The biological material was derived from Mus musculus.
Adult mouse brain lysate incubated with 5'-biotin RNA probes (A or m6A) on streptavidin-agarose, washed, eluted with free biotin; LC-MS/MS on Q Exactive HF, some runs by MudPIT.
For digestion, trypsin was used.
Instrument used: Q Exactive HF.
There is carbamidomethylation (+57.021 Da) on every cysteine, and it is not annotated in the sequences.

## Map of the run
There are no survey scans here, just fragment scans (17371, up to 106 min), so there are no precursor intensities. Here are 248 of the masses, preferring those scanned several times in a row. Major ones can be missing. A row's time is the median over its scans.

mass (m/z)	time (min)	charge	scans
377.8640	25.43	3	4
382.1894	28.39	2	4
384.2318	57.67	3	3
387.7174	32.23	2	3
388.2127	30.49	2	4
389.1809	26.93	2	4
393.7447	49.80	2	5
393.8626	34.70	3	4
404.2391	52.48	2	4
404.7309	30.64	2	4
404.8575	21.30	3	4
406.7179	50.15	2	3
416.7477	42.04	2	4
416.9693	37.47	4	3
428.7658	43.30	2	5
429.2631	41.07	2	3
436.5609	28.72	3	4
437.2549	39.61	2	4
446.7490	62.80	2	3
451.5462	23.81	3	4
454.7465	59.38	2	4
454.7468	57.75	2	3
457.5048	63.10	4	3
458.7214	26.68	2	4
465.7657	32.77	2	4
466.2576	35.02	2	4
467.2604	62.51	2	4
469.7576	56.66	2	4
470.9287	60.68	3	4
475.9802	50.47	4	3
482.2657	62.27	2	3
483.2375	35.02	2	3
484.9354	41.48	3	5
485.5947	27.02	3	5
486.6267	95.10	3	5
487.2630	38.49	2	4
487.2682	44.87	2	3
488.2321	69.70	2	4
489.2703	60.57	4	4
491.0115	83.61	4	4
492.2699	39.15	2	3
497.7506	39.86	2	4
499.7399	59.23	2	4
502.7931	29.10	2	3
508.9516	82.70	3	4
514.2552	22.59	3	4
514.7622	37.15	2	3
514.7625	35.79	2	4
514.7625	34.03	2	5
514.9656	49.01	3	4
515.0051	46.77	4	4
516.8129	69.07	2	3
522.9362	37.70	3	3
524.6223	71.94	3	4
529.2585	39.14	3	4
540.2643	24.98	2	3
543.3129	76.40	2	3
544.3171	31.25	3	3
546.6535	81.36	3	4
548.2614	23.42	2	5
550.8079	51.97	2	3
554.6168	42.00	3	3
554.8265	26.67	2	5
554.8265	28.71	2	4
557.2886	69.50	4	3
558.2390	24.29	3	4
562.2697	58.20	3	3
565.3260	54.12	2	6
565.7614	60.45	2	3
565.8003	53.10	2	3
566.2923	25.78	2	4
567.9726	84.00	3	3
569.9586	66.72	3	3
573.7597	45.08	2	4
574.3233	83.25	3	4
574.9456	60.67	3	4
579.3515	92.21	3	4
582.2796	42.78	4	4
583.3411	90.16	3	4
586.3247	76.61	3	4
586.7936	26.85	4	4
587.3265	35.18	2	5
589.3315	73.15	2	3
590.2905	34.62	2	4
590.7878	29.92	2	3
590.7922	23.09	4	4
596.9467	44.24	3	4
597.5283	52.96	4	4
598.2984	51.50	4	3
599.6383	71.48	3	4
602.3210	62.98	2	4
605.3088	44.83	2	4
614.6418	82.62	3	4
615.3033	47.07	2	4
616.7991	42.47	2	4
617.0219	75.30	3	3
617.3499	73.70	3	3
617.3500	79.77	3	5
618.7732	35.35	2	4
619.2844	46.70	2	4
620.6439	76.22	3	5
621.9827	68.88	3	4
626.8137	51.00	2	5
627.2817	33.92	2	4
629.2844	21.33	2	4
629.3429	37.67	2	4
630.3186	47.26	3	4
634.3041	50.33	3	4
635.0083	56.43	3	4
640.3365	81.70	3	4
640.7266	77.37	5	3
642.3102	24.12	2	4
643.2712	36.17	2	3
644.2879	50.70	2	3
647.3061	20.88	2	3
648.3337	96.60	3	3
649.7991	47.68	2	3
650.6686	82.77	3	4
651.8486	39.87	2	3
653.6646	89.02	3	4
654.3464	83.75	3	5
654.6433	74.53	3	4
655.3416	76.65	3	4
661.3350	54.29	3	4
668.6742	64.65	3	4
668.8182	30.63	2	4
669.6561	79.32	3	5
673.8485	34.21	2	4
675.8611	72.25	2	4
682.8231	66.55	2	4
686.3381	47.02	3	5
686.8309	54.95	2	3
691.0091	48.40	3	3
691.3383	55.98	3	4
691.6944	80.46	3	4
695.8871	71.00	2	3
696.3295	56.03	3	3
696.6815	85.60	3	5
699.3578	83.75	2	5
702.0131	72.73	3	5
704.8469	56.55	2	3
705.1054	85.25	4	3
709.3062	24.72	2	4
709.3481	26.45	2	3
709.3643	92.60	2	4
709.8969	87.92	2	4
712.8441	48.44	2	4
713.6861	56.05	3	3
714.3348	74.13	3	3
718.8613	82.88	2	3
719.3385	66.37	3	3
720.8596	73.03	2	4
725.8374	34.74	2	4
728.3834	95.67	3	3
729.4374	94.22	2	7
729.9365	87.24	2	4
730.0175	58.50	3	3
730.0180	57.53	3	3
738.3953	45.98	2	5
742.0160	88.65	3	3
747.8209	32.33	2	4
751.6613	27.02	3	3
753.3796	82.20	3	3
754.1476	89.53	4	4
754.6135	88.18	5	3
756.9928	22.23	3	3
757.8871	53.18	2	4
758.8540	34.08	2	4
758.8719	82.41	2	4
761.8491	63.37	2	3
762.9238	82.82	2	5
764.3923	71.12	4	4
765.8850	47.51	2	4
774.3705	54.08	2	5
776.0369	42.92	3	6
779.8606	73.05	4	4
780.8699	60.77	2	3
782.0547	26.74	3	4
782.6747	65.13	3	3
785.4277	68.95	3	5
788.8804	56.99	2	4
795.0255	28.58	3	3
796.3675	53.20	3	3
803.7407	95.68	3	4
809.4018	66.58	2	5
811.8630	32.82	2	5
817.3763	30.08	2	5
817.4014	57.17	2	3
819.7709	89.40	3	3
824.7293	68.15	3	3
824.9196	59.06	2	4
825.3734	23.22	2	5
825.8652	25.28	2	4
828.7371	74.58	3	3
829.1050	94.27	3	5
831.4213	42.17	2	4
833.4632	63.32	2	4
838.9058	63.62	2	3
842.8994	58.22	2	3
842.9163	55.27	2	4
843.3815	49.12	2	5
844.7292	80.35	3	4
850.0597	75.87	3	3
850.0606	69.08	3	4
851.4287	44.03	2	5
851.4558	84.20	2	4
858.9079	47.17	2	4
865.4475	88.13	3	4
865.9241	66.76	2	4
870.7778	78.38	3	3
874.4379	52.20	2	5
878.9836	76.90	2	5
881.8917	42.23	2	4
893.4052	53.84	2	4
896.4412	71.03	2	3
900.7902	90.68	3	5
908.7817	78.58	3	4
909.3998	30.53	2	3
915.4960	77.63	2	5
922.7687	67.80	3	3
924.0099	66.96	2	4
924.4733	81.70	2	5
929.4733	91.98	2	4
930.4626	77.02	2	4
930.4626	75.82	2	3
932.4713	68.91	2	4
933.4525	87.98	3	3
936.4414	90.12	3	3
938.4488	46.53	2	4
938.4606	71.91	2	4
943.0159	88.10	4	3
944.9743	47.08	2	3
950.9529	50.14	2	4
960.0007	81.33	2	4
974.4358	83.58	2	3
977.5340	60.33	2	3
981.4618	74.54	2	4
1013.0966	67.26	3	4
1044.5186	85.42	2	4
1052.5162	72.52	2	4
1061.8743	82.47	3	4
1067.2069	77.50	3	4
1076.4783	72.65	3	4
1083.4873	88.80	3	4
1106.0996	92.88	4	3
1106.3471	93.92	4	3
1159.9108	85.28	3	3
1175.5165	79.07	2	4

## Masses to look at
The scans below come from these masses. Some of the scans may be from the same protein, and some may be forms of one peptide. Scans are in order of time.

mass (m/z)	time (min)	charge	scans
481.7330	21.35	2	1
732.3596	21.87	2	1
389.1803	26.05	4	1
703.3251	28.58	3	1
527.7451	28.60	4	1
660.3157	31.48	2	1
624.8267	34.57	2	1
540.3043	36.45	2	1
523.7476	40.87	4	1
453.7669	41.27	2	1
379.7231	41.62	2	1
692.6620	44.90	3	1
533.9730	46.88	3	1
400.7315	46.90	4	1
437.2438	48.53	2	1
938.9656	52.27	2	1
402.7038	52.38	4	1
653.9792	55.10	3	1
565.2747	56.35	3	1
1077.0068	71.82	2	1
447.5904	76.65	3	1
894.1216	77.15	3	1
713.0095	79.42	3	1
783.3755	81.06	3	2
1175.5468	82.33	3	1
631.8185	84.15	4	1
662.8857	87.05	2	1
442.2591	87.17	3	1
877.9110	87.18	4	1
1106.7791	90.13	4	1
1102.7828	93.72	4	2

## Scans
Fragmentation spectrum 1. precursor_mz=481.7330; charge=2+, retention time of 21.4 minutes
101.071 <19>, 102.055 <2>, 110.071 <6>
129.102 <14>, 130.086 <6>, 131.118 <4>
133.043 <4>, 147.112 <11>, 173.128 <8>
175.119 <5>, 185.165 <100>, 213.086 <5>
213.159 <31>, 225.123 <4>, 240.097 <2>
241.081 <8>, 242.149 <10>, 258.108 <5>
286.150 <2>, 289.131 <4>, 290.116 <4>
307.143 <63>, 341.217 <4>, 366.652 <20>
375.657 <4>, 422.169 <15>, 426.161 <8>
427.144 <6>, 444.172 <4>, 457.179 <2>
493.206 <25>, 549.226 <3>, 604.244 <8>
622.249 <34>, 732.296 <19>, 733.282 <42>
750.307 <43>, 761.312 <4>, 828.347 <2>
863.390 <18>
Explained peaks: 147.112 [y1], 307.143 [y2], 422.169 [y3], 493.206 [y4], 622.249 [y5], 750.307 [y6], 375.657 [y6^2+], 863.390 [y7], 213.159 [b2], 341.217 [b3], 129.102 [y1-18], 130.086 [y1-17], 289.131 [y2-18], 290.116 [y2-17], 604.244 [y5-18], 732.296 [y6-18], 733.282 [y6-17], 366.652 [y6-18^2+], 185.165 [a2], 240.097 [int. QE-18], 242.149 [int. LQ], 258.108 [int. QE], 444.172 [int. QEAN[Deamidated]], 101.071 [imm(Q)], 102.055 [imm(E)], 133.043 [imm(C(cam))]
ID: VLQEAN[Deamidated]CK
Certainty: very strong, 99%
Protein: Coronin-2B (Coro2b, Q8BH44)

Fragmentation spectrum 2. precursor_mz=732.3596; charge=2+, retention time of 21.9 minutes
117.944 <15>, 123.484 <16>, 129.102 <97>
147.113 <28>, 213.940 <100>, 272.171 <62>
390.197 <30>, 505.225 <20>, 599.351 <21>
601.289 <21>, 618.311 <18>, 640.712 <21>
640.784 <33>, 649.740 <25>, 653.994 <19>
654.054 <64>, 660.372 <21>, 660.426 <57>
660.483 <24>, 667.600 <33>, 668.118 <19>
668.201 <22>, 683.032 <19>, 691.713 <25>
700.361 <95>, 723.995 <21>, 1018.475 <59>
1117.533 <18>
Explained peaks: 147.113 [y1], 390.197 [y3], 505.225 [y4], 618.311 [y5], 1018.475 [y9], 1117.533 [y10], 129.102 [y1-18], 601.289 [y5-17], 700.361 [precursor-64^2+]
ID: KAM[Oxidation]VSNAQLDNEK
Certainty: very strong, 99%
Protein: Leucine-rich repeat flightless-interacting protein 2 (Lrrfip2, Q91WK0) (or a close relative)

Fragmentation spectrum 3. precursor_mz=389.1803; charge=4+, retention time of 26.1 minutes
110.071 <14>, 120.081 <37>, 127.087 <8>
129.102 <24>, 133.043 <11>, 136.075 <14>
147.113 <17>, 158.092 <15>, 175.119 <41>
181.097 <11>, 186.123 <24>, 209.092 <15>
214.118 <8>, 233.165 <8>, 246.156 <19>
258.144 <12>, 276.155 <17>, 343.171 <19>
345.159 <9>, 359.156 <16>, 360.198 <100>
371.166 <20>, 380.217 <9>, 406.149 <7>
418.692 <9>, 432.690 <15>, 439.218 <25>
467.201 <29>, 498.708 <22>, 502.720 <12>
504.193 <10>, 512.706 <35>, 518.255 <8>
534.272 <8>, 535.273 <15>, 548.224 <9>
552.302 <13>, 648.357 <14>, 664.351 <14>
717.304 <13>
Explained peaks: 175.119 [y1], 246.156 [y2], 360.198 [y3], 214.118 [b2], 717.304 [b6], 359.156 [b6^2+], 432.690 [b7^2+], 512.706 [b8^2+], 548.224 [b9^2+], 158.092 [y1-17], 343.171 [y3-17], 504.193 [b8-17^2+], 186.123 [a2], 110.071 [imm(H)], 120.081 [imm(F)], 133.043 [imm(C(cam))]
ID: NVHDNHFCAVNAR
Certainty: very strong, 99%
Protein: Coronin-2B (Coro2b, Q8BH44)

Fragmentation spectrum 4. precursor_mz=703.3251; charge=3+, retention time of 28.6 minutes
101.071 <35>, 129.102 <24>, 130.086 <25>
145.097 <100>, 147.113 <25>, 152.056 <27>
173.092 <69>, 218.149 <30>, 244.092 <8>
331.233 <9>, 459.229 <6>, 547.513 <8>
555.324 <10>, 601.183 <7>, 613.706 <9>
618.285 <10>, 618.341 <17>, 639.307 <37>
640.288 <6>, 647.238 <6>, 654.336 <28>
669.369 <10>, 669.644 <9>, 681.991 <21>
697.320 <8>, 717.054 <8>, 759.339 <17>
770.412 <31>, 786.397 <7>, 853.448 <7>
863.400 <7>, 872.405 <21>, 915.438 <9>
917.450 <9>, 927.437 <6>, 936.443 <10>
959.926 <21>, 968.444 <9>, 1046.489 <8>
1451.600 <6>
Explained peaks: 147.113 [y1], 218.149 [y2], 331.233 [y3], 555.324 [y5], 669.369 [y6], 770.412 [y7], 917.450 [y8], 459.229 [y8^2+], 1046.489 [y9], 1451.600 [y12], 968.444 [y16^2+], 669.644 [y17^3+], 173.092 [b2], 786.397 [b7], 915.438 [b8], 129.102 [y1-18], 130.086 [y1-17], 853.448 [y8-64], 936.443 [y16-64^2+], 959.926 [y16-17^2+], 145.097 [a2], 681.991 [precursor-64^3+], 697.320 [precursor-18^3+], 244.092 [int. QD], 101.071 [imm(Q)]
ID: TAQDKIEEM[Oxidation]EM[Oxidation]TNSHLAK
Certainty: very strong, 99%
Protein: Leucine-rich repeat flightless-interacting protein 2 (Lrrfip2, Q91WK0)

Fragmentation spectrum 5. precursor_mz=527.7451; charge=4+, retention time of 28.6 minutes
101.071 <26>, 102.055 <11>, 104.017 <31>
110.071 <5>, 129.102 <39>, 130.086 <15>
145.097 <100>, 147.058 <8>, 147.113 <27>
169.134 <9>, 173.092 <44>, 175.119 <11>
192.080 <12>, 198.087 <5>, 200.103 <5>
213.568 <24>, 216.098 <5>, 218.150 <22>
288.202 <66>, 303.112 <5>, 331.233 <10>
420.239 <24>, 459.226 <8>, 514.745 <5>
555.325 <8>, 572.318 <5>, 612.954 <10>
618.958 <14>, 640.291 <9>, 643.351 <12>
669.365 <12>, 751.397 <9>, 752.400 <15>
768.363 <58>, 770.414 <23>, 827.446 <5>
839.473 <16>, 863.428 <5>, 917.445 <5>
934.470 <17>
The same neutral mass as scan 4, at another charge and at about the same time. The peaks in common include that scan's y1, y2, y3, y5, y6, y7, y8 and y8^2+.
Explained peaks: 147.113 [y1], 218.150 [y2], 331.233 [y3], 555.325 [y5], 669.365 [y6], 770.414 [y7], 917.445 [y8], 459.226 [y8^2+], 173.092 [b2], 129.102 [y1-18], 130.086 [y1-17], 752.400 [y7-18], 514.745 [y9-18^2+], 145.097 [a2], 198.087 [int. TN-18], 200.103 [int. AQ], 216.098 [int. TN], 101.071 [imm(Q)], 102.055 [imm(E)], 110.071 [imm(H)]
ID: TAQDKIEEM[Oxidation]EM[Oxidation]TNSHLAK
Certainty: strong, 90%
Protein: Leucine-rich repeat flightless-interacting protein 2 (Lrrfip2, Q91WK0)

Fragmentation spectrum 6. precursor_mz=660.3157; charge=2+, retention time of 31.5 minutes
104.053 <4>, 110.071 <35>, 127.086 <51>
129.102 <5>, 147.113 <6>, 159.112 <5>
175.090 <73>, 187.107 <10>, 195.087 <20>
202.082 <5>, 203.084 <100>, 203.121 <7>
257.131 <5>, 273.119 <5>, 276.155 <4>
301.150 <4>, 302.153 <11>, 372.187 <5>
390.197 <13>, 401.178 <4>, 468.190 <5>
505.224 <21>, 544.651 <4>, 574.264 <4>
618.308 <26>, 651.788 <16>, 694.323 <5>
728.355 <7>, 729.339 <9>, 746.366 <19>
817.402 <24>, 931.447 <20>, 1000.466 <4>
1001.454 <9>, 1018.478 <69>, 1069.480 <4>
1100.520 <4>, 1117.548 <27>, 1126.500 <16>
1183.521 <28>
Against scan 2, this peptide measures about 144.09 Da lighter. Shared peaks include that scan's y1, y3, y4, y5, y9 and y10.
Explained peaks: 147.113 [y1], 276.155 [y2], 390.197 [y3], 505.224 [y4], 618.308 [y5], 746.366 [y6], 817.402 [y7], 931.447 [y8], 1018.478 [y9], 1117.548 [y10], 203.084 [b2], 302.153 [b3], 574.264 [b6], 129.102 [y1-18], 372.187 [y3-18], 728.355 [y6-18], 729.339 [y6-17], 1000.466 [y9-18], 1001.454 [y9-17], 1100.520 [y10-17], 175.090 [a2], 159.112 [int. VS-28], 187.107 [int. VS], 202.082 [int. SN], 273.119 [int. SNA], 301.150 [int. VSN], 401.178 [int. SNAQ], 104.053 [imm(M)]
ID: AMVSNAQLDNEK
Certainty: very strong, 99%
Protein: Leucine-rich repeat flightless-interacting protein 2 (Lrrfip2, Q91WK0) (or a close relative)

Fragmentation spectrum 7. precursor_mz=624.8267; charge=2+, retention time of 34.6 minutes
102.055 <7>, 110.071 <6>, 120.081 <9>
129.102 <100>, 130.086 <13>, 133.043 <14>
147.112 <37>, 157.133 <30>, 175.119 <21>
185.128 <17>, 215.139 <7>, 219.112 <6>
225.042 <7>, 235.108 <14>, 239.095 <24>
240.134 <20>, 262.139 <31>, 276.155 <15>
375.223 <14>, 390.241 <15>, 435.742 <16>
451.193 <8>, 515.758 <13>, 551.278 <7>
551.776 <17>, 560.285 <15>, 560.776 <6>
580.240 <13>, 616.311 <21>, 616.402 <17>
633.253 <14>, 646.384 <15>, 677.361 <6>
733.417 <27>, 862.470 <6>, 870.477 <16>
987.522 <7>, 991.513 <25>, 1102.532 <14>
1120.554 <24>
Explained peaks: 147.112 [y1], 262.139 [y2], 375.223 [y3], 616.402 [y5], 862.470 [y7], 991.513 [y8], 1120.554 [y9], 560.776 [y9^2+], 633.253 [b5], 987.522 [b8], 551.776 [b9^2+], 129.102 [y1-18], 130.086 [y1-17], 240.134 [b2-18], 616.311 [precursor-17^2+], 102.055 [imm(E)]
ID: KEEMDKLLDK
Certainty: very strong, 99%
Protein: Neurabin-2 (Ppp1r9b, Q6R891)

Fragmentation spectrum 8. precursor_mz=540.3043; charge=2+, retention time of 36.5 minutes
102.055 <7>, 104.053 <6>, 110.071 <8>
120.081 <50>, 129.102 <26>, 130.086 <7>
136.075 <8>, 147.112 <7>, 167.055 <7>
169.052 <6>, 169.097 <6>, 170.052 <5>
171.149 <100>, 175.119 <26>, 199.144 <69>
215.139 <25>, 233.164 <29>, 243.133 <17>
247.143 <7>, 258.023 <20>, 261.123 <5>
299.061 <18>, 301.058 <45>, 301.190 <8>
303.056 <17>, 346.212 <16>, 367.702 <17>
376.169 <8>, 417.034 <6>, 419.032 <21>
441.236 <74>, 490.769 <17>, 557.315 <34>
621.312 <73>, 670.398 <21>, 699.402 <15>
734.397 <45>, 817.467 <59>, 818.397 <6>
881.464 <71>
Explained peaks: 175.119 [y1], 621.312 [y5], 734.397 [y6], 367.702 [y6^2+], 881.464 [y7], 441.236 [y7^2+], 490.769 [y8^2+], 199.144 [b2], 346.212 [b3], 557.315 [y5-64], 670.398 [y6-64], 817.467 [y7-64], 171.149 [a2], 247.143 [int. VF], 104.053 [imm(M)], 120.081 [imm(F)]
ID: VVFLGNM[Oxidation]KR
Certainty: very strong, 99%
Protein: Coronin-2B (Coro2b, Q8BH44)

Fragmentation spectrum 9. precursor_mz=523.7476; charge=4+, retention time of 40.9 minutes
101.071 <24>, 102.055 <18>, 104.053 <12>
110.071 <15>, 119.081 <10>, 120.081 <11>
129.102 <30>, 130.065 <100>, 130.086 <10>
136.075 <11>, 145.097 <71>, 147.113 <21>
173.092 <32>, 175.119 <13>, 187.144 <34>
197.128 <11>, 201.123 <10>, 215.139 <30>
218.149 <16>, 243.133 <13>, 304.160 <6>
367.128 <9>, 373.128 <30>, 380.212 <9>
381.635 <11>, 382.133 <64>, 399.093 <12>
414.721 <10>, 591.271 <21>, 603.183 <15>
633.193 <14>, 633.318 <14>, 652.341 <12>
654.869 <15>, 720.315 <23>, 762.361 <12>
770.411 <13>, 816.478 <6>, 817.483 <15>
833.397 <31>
Explained peaks: 147.113 [y1], 218.149 [y2], 770.411 [y7], 173.092 [b2], 129.102 [y1-18], 130.086 [y1-17], 201.123 [y2-17], 652.341 [y6-17], 145.097 [a2], 101.071 [imm(Q)], 102.055 [imm(E)], 104.053 [imm(M)], 110.071 [imm(H)]
ID: TAQDKIEEM[Oxidation]EMTNSHLAK
Certainty: very weak, 35%
Could also be: TAQDKIEEMEM[Oxidation]TNSHLAK [very weak, 25%]; anything else [weak, 40%]
Protein: Leucine-rich repeat flightless-interacting protein 2 (Lrrfip2, Q91WK0), if the peptide is right

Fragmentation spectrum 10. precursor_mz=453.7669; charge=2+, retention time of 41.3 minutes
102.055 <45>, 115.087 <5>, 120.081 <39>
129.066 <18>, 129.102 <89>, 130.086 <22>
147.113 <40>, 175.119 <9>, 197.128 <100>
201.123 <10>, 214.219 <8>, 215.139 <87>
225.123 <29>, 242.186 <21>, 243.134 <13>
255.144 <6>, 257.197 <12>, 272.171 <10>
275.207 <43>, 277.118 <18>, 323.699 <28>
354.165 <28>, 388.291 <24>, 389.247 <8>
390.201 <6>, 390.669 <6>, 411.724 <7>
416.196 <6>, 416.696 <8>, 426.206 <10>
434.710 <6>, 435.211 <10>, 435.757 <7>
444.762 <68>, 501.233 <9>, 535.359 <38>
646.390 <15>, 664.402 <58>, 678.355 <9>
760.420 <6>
Explained peaks: 147.113 [y1], 275.207 [y2], 388.291 [y3], 535.359 [y4], 664.402 [y5], 389.247 [y6^2+], 243.134 [b2], 760.420 [b6], 129.102 [y1-18], 130.086 [y1-17], 257.197 [y2-18], 646.390 [y5-18], 323.699 [y5-18^2+], 225.123 [b2-18], 354.165 [b3-18], 501.233 [b4-18], 102.055 [a1], 215.139 [a2], 444.762 [precursor-18^2+], 242.186 [int. LK], 277.118 [int. EF], 390.201 [int. IEF], 120.081 [imm(F)]
ID: EIEFLKK
Certainty: very strong, 99%
Protein: Neurabin-2 (Ppp1r9b, Q6R891) (or a close relative)

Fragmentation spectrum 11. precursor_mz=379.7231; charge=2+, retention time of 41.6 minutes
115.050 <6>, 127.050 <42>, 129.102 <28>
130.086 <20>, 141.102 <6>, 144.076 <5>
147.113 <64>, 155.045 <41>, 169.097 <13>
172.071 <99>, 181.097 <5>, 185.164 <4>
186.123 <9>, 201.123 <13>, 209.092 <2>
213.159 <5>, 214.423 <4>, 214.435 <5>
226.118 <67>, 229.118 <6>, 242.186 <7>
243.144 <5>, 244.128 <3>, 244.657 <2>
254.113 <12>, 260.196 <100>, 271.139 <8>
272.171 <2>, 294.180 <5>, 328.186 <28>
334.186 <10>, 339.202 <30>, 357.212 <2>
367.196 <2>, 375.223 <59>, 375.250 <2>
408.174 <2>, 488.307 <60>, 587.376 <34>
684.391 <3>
Explained peaks: 147.113 [y1], 260.196 [y2], 375.223 [y3], 488.307 [y4], 244.657 [y4^2+], 587.376 [y5], 172.071 [b2], 271.139 [b3], 129.102 [y1-18], 130.086 [y1-17], 242.186 [y2-18], 357.212 [y3-18], 684.391 [y6-17], 155.045 [b2-17], 254.113 [b3-17], 367.196 [b4-17], 144.076 [a2], 243.144 [a3], 185.164 [int. VL-28], 201.123 [int. LD-28], 213.159 [int. VL], 229.118 [int. LD], 328.186 [int. VLD]
ID: GNVLDIK
Certainty: very strong, 99%
Protein: Coronin-2B (Coro2b, Q8BH44) (or a close relative)

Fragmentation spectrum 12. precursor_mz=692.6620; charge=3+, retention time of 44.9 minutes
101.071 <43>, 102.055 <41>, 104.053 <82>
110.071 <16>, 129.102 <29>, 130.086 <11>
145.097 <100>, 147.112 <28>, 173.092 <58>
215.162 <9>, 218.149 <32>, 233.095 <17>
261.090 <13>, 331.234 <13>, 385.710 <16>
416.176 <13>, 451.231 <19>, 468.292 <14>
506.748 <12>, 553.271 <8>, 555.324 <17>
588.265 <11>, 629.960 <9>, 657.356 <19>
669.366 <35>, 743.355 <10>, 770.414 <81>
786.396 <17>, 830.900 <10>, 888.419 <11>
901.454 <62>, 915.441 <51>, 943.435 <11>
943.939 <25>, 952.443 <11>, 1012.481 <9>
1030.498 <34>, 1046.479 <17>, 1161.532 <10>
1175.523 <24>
Relative to scan 5, the neutral mass is about 31.99 Da lighter. Recurring here: scan 5's b2, y1, y2, y3, y5, y6 and y7.
Explained peaks: 147.112 [y1], 218.149 [y2], 331.234 [y3], 468.292 [y4], 555.324 [y5], 669.366 [y6], 770.414 [y7], 385.710 [y7^2+], 901.454 [y8], 451.231 [y8^2+], 1030.498 [y9], 1161.532 [y10], 830.900 [y14^2+], 888.419 [y15^2+], 952.443 [y16^2+], 173.092 [b2], 416.176 [b4], 657.356 [b6], 786.396 [b7], 915.441 [b8], 1046.479 [b9], 1175.523 [b10], 588.265 [b10^2+], 129.102 [y1-18], 130.086 [y1-17], 1012.481 [y9-18], 506.748 [y9-18^2+], 943.435 [y16-18^2+], 943.939 [y16-17^2+], 145.097 [a2], 233.095 [int. MT], 261.090 [int. EM], 101.071 [imm(Q)], 102.055 [imm(E)], 104.053 [imm(M)], 110.071 [imm(H)]
ID: TAQDKIEEMEMTNSHLAK
Certainty: very strong, 99%
Protein: Leucine-rich repeat flightless-interacting protein 2 (Lrrfip2, Q91WK0)

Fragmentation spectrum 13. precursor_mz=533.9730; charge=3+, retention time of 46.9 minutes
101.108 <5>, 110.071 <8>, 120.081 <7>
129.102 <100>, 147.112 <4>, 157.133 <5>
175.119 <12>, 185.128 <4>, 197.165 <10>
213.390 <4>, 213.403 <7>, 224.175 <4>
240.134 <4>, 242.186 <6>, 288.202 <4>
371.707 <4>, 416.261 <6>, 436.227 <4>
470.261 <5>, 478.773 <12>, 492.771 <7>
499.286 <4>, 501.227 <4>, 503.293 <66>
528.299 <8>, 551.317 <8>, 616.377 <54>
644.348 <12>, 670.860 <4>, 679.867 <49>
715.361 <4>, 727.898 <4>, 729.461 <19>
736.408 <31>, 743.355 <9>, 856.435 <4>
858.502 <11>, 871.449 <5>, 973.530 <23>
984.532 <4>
Explained peaks: 175.119 [y1], 288.202 [y2], 416.261 [y3], 503.293 [y4], 616.377 [y5], 729.461 [y6], 858.502 [y7], 973.530 [y8], 551.317 [y9^2+], 644.348 [y11^2+], 679.867 [y12^2+], 736.408 [y13^2+], 242.186 [b2], 499.286 [b5], 371.707 [b7^2+], 871.449 [b8], 436.227 [b8^2+], 984.532 [b9], 492.771 [b9^2+], 670.860 [y12-18^2+], 727.898 [y13-17^2+], 224.175 [b2-18], 101.108 [a1], 528.299 [precursor-17^3+], 157.133 [int. LA-28], 185.128 [int. LA]
ID: KLAGEKDELLSQIR
Certainty: very strong, 99%
Protein: Leucine-rich repeat flightless-interacting protein 2 (Lrrfip2, Q91WK0)

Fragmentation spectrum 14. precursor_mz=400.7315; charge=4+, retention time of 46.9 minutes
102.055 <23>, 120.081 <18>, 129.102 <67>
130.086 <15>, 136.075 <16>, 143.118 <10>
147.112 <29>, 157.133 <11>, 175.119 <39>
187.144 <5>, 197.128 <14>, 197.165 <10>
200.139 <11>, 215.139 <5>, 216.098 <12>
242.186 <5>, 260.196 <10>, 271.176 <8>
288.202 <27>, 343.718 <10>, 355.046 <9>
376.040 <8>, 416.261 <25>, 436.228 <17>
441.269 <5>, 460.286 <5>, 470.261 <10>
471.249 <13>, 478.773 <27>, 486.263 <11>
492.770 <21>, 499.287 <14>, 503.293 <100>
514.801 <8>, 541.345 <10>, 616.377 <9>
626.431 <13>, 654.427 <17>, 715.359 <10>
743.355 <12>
Same neutral mass as scan 13, in a different charge state and at about the same time. Recurring here: that scan's b5, b8^2+, b9^2+, y1, y2, y3, y4 and y5.
Explained peaks: 175.119 [y1], 288.202 [y2], 416.261 [y3], 503.293 [y4], 616.377 [y5], 242.186 [b2], 499.287 [b5], 436.228 [b8^2+], 492.770 [b9^2+], 271.176 [y2-17], 486.263 [y4-17], 216.098 [int. SQ], 102.055 [imm(E)]
ID: KLAGEKDELLSQIR
Certainty: very strong, 99%
Protein: Leucine-rich repeat flightless-interacting protein 2 (Lrrfip2, Q91WK0)

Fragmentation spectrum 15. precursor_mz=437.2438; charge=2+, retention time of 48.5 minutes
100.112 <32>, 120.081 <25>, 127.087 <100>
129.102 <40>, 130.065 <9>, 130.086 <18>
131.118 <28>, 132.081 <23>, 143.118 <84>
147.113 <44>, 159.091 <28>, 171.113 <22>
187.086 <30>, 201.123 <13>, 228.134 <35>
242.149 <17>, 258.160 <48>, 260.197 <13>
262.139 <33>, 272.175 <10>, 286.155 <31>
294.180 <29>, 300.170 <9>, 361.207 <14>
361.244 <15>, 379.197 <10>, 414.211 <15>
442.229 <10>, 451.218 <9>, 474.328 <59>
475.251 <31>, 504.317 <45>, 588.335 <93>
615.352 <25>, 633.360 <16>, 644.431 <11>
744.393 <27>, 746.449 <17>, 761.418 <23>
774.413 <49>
Explained peaks: 147.113 [y1], 262.139 [y2], 361.207 [y3], 475.251 [y4], 588.335 [y5], 774.413 [y6], 286.155 [b2], 129.102 [y1-18], 130.086 [y1-17], 379.197 [y6-17^2+], 258.160 [a2], 414.211 [int. WLN], 442.229 [int. LNVD], 159.091 [imm(W)]
ID: VWLNVDK
Certainty: very strong, 99%
Protein: Inositol polyphosphate-4-phosphatase type I A (Inpp4a, Q9EPW0)

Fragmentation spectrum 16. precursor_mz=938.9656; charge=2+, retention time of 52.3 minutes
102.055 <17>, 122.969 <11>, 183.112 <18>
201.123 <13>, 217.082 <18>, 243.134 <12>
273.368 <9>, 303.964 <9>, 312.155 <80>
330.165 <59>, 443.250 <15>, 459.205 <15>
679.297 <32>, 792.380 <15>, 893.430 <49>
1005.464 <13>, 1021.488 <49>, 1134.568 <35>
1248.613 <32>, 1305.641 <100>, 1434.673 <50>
Explained peaks: 679.297 [y6], 792.380 [y7], 893.430 [y8], 1021.488 [y9], 1134.568 [y10], 1248.613 [y11], 1305.641 [y12], 1434.673 [y13], 201.123 [b2], 330.165 [b3], 443.250 [b4], 102.055 [y1-18], 183.112 [b2-18], 312.155 [b3-18], 217.082 [int. SE], 243.134 [int. EL], 459.205 [int. SELE]
ID: ISELEGNLQTLRN[Deamidated]SNST
Certainty: weak, 60%
Could also be: ISELEGNLQTLRNSN[Deamidated]ST [very weak, 30%]
Protein: Neurabin-2 (Ppp1r9b, Q6R891)

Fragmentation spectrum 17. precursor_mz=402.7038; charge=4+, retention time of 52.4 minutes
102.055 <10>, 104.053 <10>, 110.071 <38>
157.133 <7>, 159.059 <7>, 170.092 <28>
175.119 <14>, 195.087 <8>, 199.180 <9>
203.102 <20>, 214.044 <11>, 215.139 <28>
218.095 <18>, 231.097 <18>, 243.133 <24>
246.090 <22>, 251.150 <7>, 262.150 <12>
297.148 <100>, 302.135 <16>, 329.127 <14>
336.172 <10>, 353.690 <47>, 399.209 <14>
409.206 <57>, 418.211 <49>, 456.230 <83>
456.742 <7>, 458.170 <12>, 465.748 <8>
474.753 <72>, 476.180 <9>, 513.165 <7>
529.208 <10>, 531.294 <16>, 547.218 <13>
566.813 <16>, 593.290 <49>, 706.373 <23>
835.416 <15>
Explained peaks: 175.119 [y1], 262.150 [y2], 399.209 [y3], 456.230 [y4], 593.290 [y5], 297.148 [y5^2+], 706.373 [y6], 353.690 [y6^2+], 835.416 [y7], 418.211 [y7^2+], 474.753 [y8^2+], 531.294 [y9^2+], 566.813 [y10^2+], 246.090 [b2], 476.180 [b4], 547.218 [b5], 409.206 [y7-18^2+], 465.748 [y8-18^2+], 329.127 [b3-18], 458.170 [b4-18], 529.208 [b5-18], 218.095 [a2], 195.087 [int. HG], 203.102 [int. TE-28], 215.139 [int. LE-28], 231.097 [int. TE], 243.133 [int. LE], 251.150 [int. LH], 302.135 [int. TEA], 102.055 [imm(E)], 104.053 [imm(M)], 110.071 [imm(H)]
ID: NMTEALLELHGHSR
Certainty: very strong, 99%
Protein: Coronin-2B (Coro2b, Q8BH44)

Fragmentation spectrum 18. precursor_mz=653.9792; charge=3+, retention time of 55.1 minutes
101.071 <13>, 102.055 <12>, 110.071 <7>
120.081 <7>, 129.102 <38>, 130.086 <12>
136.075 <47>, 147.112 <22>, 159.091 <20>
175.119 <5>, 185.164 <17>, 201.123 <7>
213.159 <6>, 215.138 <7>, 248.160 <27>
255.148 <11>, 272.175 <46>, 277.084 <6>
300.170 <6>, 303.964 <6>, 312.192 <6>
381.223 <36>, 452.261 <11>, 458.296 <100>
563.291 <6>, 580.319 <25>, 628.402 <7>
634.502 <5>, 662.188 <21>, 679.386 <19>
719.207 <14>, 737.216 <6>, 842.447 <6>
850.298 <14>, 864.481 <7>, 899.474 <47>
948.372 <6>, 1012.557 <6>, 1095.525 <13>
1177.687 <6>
Explained peaks: 147.112 [y1], 381.223 [y3], 452.261 [y4], 580.319 [y5], 679.386 [y6], 842.447 [y7], 899.474 [y8], 1012.557 [y9], 300.170 [b2], 948.372 [b7], 129.102 [y1-18], 130.086 [y1-17], 563.291 [y5-17], 272.175 [a2], 277.084 [int. EM[Oxidation]], 101.071 [imm(Q)], 102.055 [imm(E)], 110.071 [imm(H)], 136.075 [imm(Y)], 159.091 [imm(W)]
ID: WIQDEM[Oxidation]ELGYVQAPHK
Certainty: very strong, 99%
Protein: Protein-arginine deiminase type-3 (Padi3, Q9Z184)

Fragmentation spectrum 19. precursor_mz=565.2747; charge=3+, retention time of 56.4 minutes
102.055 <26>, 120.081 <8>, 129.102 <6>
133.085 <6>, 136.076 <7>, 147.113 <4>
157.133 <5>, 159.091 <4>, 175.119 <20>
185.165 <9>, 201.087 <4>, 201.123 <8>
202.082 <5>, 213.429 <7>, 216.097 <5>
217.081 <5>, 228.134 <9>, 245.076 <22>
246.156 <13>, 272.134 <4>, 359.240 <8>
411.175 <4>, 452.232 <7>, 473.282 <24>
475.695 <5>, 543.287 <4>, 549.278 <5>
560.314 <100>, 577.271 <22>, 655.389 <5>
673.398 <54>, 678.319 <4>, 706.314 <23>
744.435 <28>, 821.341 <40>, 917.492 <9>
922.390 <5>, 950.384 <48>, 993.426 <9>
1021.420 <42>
Explained peaks: 175.119 [y1], 246.156 [y2], 359.240 [y3], 473.282 [y4], 560.314 [y5], 673.398 [y6], 744.435 [y7], 272.134 [b2], 577.271 [b5], 706.314 [b6], 821.341 [b7], 411.175 [b7^2+], 950.384 [b8], 475.695 [b8^2+], 1021.420 [b9], 543.287 [y5-17], 655.389 [y6-18], 549.278 [a5], 678.319 [a6], 922.390 [a8], 993.426 [a9], 201.087 [int. AE], 201.123 [int. LS], 202.082 [int. SN], 217.081 [int. ED-28], 228.134 [int. NI], 245.076 [int. ED], 102.055 [imm(E)], 120.081 [imm(F)]
ID: DRFSAEDEALSNIAR
Certainty: very strong, 99%
Protein: Leucine-rich repeat flightless-interacting protein 2 (Lrrfip2, Q91WK0)

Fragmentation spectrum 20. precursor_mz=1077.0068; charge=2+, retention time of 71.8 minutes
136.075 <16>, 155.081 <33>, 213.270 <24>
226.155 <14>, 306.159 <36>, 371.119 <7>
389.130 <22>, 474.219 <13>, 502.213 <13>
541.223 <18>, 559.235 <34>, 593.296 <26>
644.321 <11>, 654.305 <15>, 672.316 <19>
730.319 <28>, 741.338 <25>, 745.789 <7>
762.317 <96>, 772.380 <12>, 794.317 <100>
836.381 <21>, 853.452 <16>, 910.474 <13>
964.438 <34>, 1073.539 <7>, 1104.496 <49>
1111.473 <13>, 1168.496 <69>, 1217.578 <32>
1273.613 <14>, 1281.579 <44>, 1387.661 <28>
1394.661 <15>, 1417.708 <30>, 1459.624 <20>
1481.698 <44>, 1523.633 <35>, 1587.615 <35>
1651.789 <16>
Explained peaks: 593.296 [y5], 836.381 [y8], 964.438 [y10], 1111.473 [y11], 1168.496 [y12], 1281.579 [y13], 1394.661 [y14], 1481.698 [y15], 1651.789 [y17], 389.130 [b4], 502.213 [b5], 559.235 [b6], 672.316 [b7], 772.380 [y8-64], 1104.496 [y12-64], 1217.578 [y13-64], 371.119 [b4-18], 541.223 [b6-18], 654.305 [b7-18], 474.219 [a5], 644.321 [a7]
ID: DSEGLGISIIGM[Oxidation]GAGADM[Oxidation]GLEK
Certainty: very strong, 99%
Protein: Neurabin-2 (Ppp1r9b, Q6R891)
Another precursor seems to contribute: FPPLGGGGGIGYEANPGVPPATM[Oxidation]SGSM[Oxidation]MGSDMR, 3+, precursor 1076.48. Ions: 306.159 [y2], 853.452 [b10], 910.474 [b11], 1073.539 [b12], 1273.613 [b14], 1387.661 [b15], 1587.615 [y15]

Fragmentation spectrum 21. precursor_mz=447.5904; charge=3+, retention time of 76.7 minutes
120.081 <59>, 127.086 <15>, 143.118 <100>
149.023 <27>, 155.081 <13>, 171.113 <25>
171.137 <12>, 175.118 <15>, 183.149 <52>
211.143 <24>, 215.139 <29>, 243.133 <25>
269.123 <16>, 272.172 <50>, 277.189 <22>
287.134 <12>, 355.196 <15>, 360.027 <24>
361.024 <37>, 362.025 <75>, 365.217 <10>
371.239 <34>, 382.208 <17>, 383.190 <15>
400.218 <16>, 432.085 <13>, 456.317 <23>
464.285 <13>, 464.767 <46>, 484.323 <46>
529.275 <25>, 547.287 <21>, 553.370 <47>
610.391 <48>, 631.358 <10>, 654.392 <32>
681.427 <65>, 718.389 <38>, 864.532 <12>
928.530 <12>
Explained peaks: 175.118 [y1], 272.172 [y2], 371.239 [y3], 484.323 [y4], 631.358 [y5], 718.389 [y6], 928.530 [y8], 464.767 [y8^2+], 171.113 [b2], 654.392 [y6-64], 864.532 [y8-64], 143.118 [a2]
ID: GLIEPISM[Oxidation]IVPR
Certainty: very strong, 99%
Protein: Coronin-2B (Coro2b, Q8BH44)
Another precursor seems to contribute: QGTIFLAGPPLVK, 3+, precursor 447.60. Ions: 287.134 [b3], 400.218 [b4], 456.317 [y4], 547.287 [b5], 553.370 [y5], 610.391 [y6], 681.427 [y7]

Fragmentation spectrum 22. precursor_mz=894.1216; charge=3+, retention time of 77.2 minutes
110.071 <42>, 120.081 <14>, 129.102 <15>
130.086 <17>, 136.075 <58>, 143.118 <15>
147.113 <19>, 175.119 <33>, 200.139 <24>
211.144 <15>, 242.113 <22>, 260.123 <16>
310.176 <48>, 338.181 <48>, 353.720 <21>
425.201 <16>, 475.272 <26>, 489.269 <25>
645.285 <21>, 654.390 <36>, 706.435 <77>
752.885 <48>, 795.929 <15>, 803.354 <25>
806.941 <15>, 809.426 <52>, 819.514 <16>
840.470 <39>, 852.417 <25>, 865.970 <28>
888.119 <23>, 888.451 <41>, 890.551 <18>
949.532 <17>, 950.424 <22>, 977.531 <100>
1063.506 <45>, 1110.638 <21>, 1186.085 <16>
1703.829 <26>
Explained peaks: 147.113 [y1], 310.176 [y2], 425.201 [y3], 645.285 [y5], 803.354 [y7], 950.424 [y8], 1063.506 [y9], 1703.829 [y15], 852.417 [y15^2+], 654.390 [b6], 840.470 [b7], 977.531 [b8], 489.269 [b8^2+], 752.885 [b13^2+], 809.426 [b14^2+], 865.970 [b15^2+], 1186.085 [b21^2+], 129.102 [y1-18], 130.086 [y1-17], 120.081 [b2-17^2+], 949.532 [a8], 888.119 [precursor-18^3+], 888.451 [precursor-17^3+], 110.071 [imm(H)], 136.075 [imm(Y)]
ID: RVGLVEWHPTTNNILFSAGYDYK
Certainty: very strong, 99%
Protein: Coronin-2B (Coro2b, Q8BH44)

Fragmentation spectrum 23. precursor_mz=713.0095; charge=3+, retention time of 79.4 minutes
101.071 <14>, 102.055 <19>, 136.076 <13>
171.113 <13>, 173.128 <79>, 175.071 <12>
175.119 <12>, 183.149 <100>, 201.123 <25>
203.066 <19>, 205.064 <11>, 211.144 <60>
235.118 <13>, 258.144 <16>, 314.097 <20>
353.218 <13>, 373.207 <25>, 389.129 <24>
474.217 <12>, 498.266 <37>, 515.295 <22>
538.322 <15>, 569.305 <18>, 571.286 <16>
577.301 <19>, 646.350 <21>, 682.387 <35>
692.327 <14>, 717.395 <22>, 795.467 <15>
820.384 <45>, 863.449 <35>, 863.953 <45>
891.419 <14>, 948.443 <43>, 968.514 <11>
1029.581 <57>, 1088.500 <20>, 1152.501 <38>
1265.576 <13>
Relative to scan 20, this peptide measures about 15.99 Da lighter. Shared peaks include that scan's b4. Shifted by that mass: scan 20's y5 to 577.301, y8 to 820.384, y10 to 948.443, y12 to 1152.501, y13 to 1265.576.
Explained peaks: 577.301 [y5], 692.327 [y6], 820.384 [y8], 891.419 [y9], 948.443 [y10], 1152.501 [y12], 1265.576 [y13], 203.066 [b2], 389.129 [b4], 258.144 [y2-18], 1088.500 [y12-64], 314.097 [b3-18], 175.071 [a2], 102.055 [imm(E)]
ID: DSEGLGISIIGM[Oxidation]GAGADMGLEK
Certainty: strong, 90%
Protein: Neurabin-2 (Ppp1r9b, Q6R891)

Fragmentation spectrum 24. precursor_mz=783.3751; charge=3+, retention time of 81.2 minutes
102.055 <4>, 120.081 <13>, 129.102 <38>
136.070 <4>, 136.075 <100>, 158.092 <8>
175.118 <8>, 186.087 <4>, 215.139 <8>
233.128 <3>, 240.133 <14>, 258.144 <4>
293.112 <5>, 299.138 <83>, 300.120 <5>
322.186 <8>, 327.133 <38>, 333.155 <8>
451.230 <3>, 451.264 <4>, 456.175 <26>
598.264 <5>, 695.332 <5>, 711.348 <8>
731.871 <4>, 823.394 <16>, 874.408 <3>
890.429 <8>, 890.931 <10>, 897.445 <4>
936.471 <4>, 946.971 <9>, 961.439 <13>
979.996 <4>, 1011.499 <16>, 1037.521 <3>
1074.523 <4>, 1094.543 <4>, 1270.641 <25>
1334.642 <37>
Explained peaks: 175.118 [y1], 322.186 [y2], 451.230 [y3], 598.264 [y4], 711.348 [y5], 874.408 [y6], 961.439 [y7], 1074.523 [y8], 1334.642 [y10], 731.871 [y11^2+], 890.429 [y14^2+], 946.971 [y15^2+], 1011.499 [y16^2+], 327.133 [b2], 456.175 [b3], 158.092 [y1-17], 897.445 [y7-64], 1270.641 [y10-64], 299.138 [a2], 240.133 [int. EK-18], 258.144 [int. EK], 293.112 [int. YE], 102.055 [imm(E)], 120.081 [imm(F)], 136.075 [imm(Y)], 890.931 [y14^2+ isotope]
ID: YYEISTEKPYLSYLM[Oxidation]EFR
Certainty: very strong, 99%
Protein: Coronin-2B (Coro2b, Q8BH44)
Another precursor seems to contribute: NAFACFDEEATGTIQEDYLR, 3+, precursor 784.02. Ions: 186.087 [b2], 333.155 [b3], 451.264 [y3], 695.332 [y5], 823.394 [y6], 936.471 [y7], 1037.521 [y8], 1094.543 [y9]

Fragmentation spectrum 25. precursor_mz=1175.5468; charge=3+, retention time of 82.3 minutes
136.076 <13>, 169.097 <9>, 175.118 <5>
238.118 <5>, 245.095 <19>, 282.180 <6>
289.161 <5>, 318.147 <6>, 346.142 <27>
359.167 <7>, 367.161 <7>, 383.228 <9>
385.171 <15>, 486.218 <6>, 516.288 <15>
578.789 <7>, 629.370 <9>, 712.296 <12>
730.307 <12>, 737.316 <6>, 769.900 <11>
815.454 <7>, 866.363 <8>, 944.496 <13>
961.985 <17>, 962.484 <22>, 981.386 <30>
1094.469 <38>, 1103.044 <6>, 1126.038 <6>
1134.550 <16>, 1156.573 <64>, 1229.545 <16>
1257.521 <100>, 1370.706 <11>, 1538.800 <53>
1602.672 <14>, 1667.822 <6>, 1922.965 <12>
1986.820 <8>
Explained peaks: 175.118 [y1], 289.161 [y2], 516.288 [y5], 629.370 [y6], 815.454 [y7], 944.496 [y8], 1156.573 [y10], 578.789 [y10^2+], 1370.706 [y12], 1538.800 [y14], 769.900 [y14^2+], 1667.822 [y15], 1922.965 [y18], 961.985 [y18^2+], 1134.550 [y21^2+], 359.167 [b3], 737.316 [b6], 866.363 [b7], 981.386 [b8], 1094.469 [b9], 1257.521 [b10], 1602.672 [b13], 1986.820 [b17], 1126.038 [y21-17^2+], 1229.545 [a10], 169.097 [int. PA], 245.095 [int. PM[Oxidation]], 282.180 [int. PAL], 346.142 [int. PM[Oxidation]T], 383.228 [int. PALT], 385.171 [int. PGTE], 486.218 [int. QEDI], 136.076 [imm(Y)], 962.484 [y18^2+ isotope]
ID: RSDSYQEDIYPM[Oxidation]TPGTEPALTPDEWLGGINR
Certainty: very strong, 99%
Protein: Coronin-2B (Coro2b, Q8BH44)

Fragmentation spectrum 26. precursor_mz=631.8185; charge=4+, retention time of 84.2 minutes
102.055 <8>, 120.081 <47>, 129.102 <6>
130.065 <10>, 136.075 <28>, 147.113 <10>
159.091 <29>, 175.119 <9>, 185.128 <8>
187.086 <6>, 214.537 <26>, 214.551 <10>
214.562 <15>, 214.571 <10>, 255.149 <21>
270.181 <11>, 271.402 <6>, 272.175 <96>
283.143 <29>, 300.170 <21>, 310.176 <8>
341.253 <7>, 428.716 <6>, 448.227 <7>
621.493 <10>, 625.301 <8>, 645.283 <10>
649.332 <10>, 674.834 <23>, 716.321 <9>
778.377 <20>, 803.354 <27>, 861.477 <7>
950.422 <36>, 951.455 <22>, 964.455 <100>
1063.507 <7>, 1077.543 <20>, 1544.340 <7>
Compared with scan 22, this peptide measures about 156.10 Da lighter. Shared peaks include scan 22's y1, y2, y5, y7, y8 and y9. Moved by the same mass, divided by the ion's charge: that scan's b13^2+ to 674.834 (b12^2+ here).
Explained peaks: 147.113 [y1], 310.176 [y2], 645.283 [y5], 716.321 [y6], 803.354 [y7], 950.422 [y8], 1063.507 [y9], 270.181 [b3], 674.834 [b12^2+], 129.102 [a2], 102.055 [imm(E)], 120.081 [imm(F)], 136.075 [imm(Y)], 159.091 [imm(W)]
ID: VGLVEWHPTTNNILFSAGYDYK
Certainty: strong, 90%
Protein: Coronin-2B (Coro2b, Q8BH44)

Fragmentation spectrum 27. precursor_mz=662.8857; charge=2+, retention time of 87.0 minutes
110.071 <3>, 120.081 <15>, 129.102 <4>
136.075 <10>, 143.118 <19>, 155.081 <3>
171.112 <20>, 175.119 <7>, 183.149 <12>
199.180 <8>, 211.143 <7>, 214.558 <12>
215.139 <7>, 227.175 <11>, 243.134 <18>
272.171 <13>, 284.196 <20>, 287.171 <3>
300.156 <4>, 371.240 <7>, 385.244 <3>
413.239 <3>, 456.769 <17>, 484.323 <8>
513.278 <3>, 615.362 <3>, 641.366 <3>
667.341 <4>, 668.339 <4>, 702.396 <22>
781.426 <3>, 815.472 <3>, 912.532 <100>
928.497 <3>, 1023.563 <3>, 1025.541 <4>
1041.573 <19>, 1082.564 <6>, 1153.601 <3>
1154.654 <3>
Relative to scan 21, this peptide measures about 15.99 Da lighter. The peaks in common include that scan's b2, y1, y2, y3 and y4. Moved by the same mass, divided by the ion's charge: scan 21's y5 to 615.362, y6 to 702.396, y8 to 912.532, y8^2+ to 456.769.
Explained peaks: 175.119 [y1], 272.171 [y2], 371.240 [y3], 484.323 [y4], 615.362 [y5], 702.396 [y6], 815.472 [y7], 912.532 [y8], 456.769 [y8^2+], 1041.573 [y9], 1154.654 [y10], 171.112 [b2], 284.196 [b3], 413.239 [b4], 1023.563 [y9-18], 143.118 [a2], 385.244 [a4], 183.149 [int. PI-28], 199.180 [int. LI-28], 211.143 [int. PI], 215.139 [int. IE-28], 227.175 [int. LI], 243.134 [int. IE], 641.366 [int. PISMIV]
ID: GLIEPISMIVPR
Certainty: very strong, 99%
Protein: Coronin-2B (Coro2b, Q8BH44)

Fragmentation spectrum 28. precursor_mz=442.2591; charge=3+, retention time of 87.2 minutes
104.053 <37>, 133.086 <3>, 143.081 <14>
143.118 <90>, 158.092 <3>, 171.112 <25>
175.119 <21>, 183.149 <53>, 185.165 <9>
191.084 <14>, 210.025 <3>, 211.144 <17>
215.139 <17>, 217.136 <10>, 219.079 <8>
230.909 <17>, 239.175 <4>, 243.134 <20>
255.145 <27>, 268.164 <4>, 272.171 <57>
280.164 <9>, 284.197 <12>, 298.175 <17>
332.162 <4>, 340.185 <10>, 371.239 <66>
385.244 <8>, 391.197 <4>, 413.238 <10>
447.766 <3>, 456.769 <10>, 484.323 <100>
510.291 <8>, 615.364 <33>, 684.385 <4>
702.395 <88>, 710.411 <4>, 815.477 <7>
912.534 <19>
Same neutral mass as scan 27, at another charge and at about the same time. Shared peaks include that scan's y2, y3, y4, y5, y6, y7, y8 and y8^2+.
Explained peaks: 175.119 [y1], 272.171 [y2], 371.239 [y3], 484.323 [y4], 615.364 [y5], 702.395 [y6], 815.477 [y7], 912.534 [y8], 456.769 [y8^2+], 171.112 [b2], 284.197 [b3], 413.238 [b4], 510.291 [b5], 710.411 [b7], 158.092 [y1-17], 255.145 [y2-17], 684.385 [y6-18], 447.766 [y8-18^2+], 143.118 [a2], 385.244 [a4], 183.149 [int. PI-28], 191.084 [int. SM-28], 211.144 [int. PI], 215.139 [int. IE-28], 219.079 [int. SM], 243.134 [int. IE], 280.164 [int. PIS-18], 298.175 [int. PIS], 332.162 [int. ISM], 340.185 [int. IEP], 104.053 [imm(M)]
ID: GLIEPISMIVPR
Certainty: very strong, 99%
Protein: Coronin-2B (Coro2b, Q8BH44)

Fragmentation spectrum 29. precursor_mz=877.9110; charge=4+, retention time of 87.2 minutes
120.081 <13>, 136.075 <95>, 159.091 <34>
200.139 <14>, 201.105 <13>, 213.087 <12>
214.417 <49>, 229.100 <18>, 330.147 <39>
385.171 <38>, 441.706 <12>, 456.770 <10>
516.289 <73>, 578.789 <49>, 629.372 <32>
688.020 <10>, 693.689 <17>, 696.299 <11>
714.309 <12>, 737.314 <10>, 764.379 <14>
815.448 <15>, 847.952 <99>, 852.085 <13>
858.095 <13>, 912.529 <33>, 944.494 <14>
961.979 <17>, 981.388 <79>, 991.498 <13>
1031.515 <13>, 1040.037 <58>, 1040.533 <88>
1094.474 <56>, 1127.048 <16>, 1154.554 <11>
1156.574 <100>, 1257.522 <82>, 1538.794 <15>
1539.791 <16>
Relative to scan 25, the neutral mass is about 16.00 Da lighter. Shared peaks include scan 25's y5, y6, y7, y8, y10, y10^2+, y14 and y18^2+.
Explained peaks: 516.289 [y5], 629.372 [y6], 815.448 [y7], 944.494 [y8], 1156.574 [y10], 578.789 [y10^2+], 1538.794 [y14], 961.979 [y18^2+], 737.314 [b6], 981.388 [b8], 1094.474 [b9], 1257.522 [b10], 201.105 [int. PM-28], 213.087 [int. PD], 229.100 [int. PM], 330.147 [int. PMT], 385.171 [int. PGTE], 136.075 [imm(Y)], 159.091 [imm(W)], 1539.791 [y14 isotope]
ID: RSDSYQEDIYPMTPGTEPALTPDEWLGGINR
Certainty: strong, 90%
Protein: Coronin-2B (Coro2b, Q8BH44)

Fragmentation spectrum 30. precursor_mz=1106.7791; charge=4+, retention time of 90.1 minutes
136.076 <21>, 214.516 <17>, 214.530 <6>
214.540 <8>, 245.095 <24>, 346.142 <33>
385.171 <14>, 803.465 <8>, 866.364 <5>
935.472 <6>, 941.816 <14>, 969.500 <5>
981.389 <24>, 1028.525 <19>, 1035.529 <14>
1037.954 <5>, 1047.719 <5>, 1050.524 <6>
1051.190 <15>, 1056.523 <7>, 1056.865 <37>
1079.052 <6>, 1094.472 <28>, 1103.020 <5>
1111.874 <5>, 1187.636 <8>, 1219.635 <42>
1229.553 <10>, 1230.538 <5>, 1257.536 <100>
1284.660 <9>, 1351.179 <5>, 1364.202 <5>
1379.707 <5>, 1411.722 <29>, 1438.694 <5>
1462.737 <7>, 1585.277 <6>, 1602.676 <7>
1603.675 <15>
Against scan 25, the neutral mass is about 899.47 Da heavier. Recurring here: scan 25's b7, b8, b9, b10 and b13. Moved by the same mass, divided by the ion's charge: that scan's y10^2+ to 1028.525 (y18^2+ here), y14^2+ to 1219.635 (y22^2+ here), y18^2+ to 1411.722 (y26^2+ here).
Explained peaks: 803.465 [y7], 1028.525 [y18^2+], 1079.052 [y19^2+], 1219.635 [y22^2+], 1411.722 [y26^2+], 1056.523 [y29^3+], 866.364 [b7], 981.389 [b8], 1094.472 [b9], 1257.536 [b10], 1602.676 [b13], 1187.636 [y22-64^2+], 245.095 [int. PM[Oxidation]], 346.142 [int. PM[Oxidation]T], 385.171 [int. PGTE], 136.076 [imm(Y)]
ID: RSDSYQEDIYPM[Oxidation]TPGTEPALTPDEWLGGINRDPVLM[Oxidation]SLK
Certainty: weak, 60%
Could also be: anything else [weak, 40%]
Protein: Coronin-2B (Coro2b, Q8BH44), if the peptide is right

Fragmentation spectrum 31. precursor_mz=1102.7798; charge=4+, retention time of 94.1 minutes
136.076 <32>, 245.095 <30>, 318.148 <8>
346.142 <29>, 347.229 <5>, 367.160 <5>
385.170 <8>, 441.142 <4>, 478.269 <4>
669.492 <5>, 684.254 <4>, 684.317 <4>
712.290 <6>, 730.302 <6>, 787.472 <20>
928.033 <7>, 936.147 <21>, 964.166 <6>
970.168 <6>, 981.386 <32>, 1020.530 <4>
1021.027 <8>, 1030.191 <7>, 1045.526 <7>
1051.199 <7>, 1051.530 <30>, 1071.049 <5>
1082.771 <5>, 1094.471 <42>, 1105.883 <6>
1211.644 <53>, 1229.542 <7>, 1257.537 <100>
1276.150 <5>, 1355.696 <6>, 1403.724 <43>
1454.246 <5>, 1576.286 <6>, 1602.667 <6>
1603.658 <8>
Compared with scan 25, the neutral mass is about 883.47 Da heavier. The peaks in common include scan 25's b8, b9, b10 and b13. Moved by the same mass, divided by the ion's charge: that scan's y10^2+ to 1020.530 (y18^2+ here), y14^2+ to 1211.644 (y22^2+ here), y18^2+ to 1403.724 (y26^2+ here), y21^2+ to 1576.286 (y29^2+ here).
Explained peaks: 347.229 [y3], 478.269 [y4], 787.472 [y7], 1020.530 [y18^2+], 1071.049 [y19^2+], 1211.644 [y22^2+], 1276.150 [y23^2+], 1403.724 [y26^2+], 936.147 [y26^3+], 1454.246 [y27^2+], 1576.286 [y29^2+], 1051.199 [y29^3+], 981.386 [b8], 1094.471 [b9], 1257.537 [b10], 1602.667 [b13], 1229.542 [a10], 245.095 [int. PM[Oxidation]], 346.142 [int. PM[Oxidation]T], 385.170 [int. PGTE], 136.076 [imm(Y)], 1021.027 [y18^2+ isotope], 1603.658 [b13 isotope]
ID: RSDSYQEDIYPM[Oxidation]TPGTEPALTPDEWLGGINRDPVLMSLK
Certainty: strong, 90%
Protein: Coronin-2B (Coro2b, Q8BH44)

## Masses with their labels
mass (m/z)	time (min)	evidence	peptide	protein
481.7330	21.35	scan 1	VLQEAN[Deamidated]CK	Coro2b
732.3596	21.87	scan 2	KAM[Oxidation]VSNAQLDNEK	Lrrfip2 (or a close relative)
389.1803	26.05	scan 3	NVHDNHFCAVNAR	Coro2b
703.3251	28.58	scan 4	TAQDKIEEM[Oxidation]EM[Oxidation]TNSHLAK	Lrrfip2
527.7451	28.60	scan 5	TAQDKIEEM[Oxidation]EM[Oxidation]TNSHLAK	Lrrfip2
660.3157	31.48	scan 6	AMVSNAQLDNEK	Lrrfip2 (or a close relative)
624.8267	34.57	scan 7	KEEMDKLLDK	Ppp1r9b
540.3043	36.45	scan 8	VVFLGNM[Oxidation]KR	Coro2b
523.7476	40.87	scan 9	TAQDKIEEM[Oxidation]EMTNSHLAK (only a guess)	Lrrfip2, if the peptide is right
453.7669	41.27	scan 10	EIEFLKK	Ppp1r9b (or a close relative)
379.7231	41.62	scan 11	GNVLDIK	Coro2b (or a close relative)
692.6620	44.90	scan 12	TAQDKIEEMEMTNSHLAK	Lrrfip2
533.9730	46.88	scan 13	KLAGEKDELLSQIR	Lrrfip2
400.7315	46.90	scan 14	KLAGEKDELLSQIR	Lrrfip2
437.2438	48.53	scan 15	VWLNVDK	Inpp4a
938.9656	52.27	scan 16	ISELEGNLQTLRN[Deamidated]SNST (site uncertain)	Ppp1r9b
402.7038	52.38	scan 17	NMTEALLELHGHSR	Coro2b
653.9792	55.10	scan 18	WIQDEM[Oxidation]ELGYVQAPHK	Padi3
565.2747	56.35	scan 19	DRFSAEDEALSNIAR	Lrrfip2
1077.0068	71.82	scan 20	DSEGLGISIIGM[Oxidation]GAGADM[Oxidation]GLEK	Ppp1r9b
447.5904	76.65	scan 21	GLIEPISM[Oxidation]IVPR	Coro2b
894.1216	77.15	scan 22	RVGLVEWHPTTNNILFSAGYDYK	Coro2b
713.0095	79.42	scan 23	DSEGLGISIIGM[Oxidation]GAGADMGLEK	Ppp1r9b
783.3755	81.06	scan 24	YYEISTEKPYLSYLM[Oxidation]EFR	Coro2b
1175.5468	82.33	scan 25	RSDSYQEDIYPM[Oxidation]TPGTEPALTPDEWLGGINR	Coro2b
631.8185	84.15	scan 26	VGLVEWHPTTNNILFSAGYDYK	Coro2b
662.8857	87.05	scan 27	GLIEPISMIVPR	Coro2b
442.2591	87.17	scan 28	GLIEPISMIVPR	Coro2b
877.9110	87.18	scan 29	RSDSYQEDIYPMTPGTEPALTPDEWLGGINR	Coro2b
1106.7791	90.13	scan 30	RSDSYQEDIYPM[Oxidation]TPGTEPALTPDEWLGGINRDPVLM[Oxidation]SLK (uncertain)	Coro2b, if the peptide is right
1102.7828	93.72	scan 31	RSDSYQEDIYPM[Oxidation]TPGTEPALTPDEWLGGINRDPVLMSLK	Coro2b

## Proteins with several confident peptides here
- Scans 1, 3, 8, 11, 17, 21, 22, 24, 25, 26, 27, 28, 29 and 31: 11 peptides of Coronin-2B (Coro2b, Q8BH44). These scans cover residues 39-51, 88-94, 125-161, 214-221, 228-236, 297-314 and 348-398 of its 480 residues. 1 of the peptides could also come from a close relative. Scan 30 may belong here too.
- Scans 2, 4, 5, 6, 12, 13, 14 and 19: 5 peptides of Leucine-rich repeat flightless-interacting protein 2 (Lrrfip2, Q91WK0). These scans cover residues 15-29, 140-152, 266-279 and 382-399 of its 415 residues. 2 of the peptides could also come from a close relative. Scan 9 may belong here too.
- Scans 7, 10, 16, 20 and 23: 4 peptides of Neurabin-2 (Ppp1r9b, Q6R891). These scans cover residues 502-523, 769-775 and 791-817 of its 817 residues. 1 of the peptides could also come from a close relative.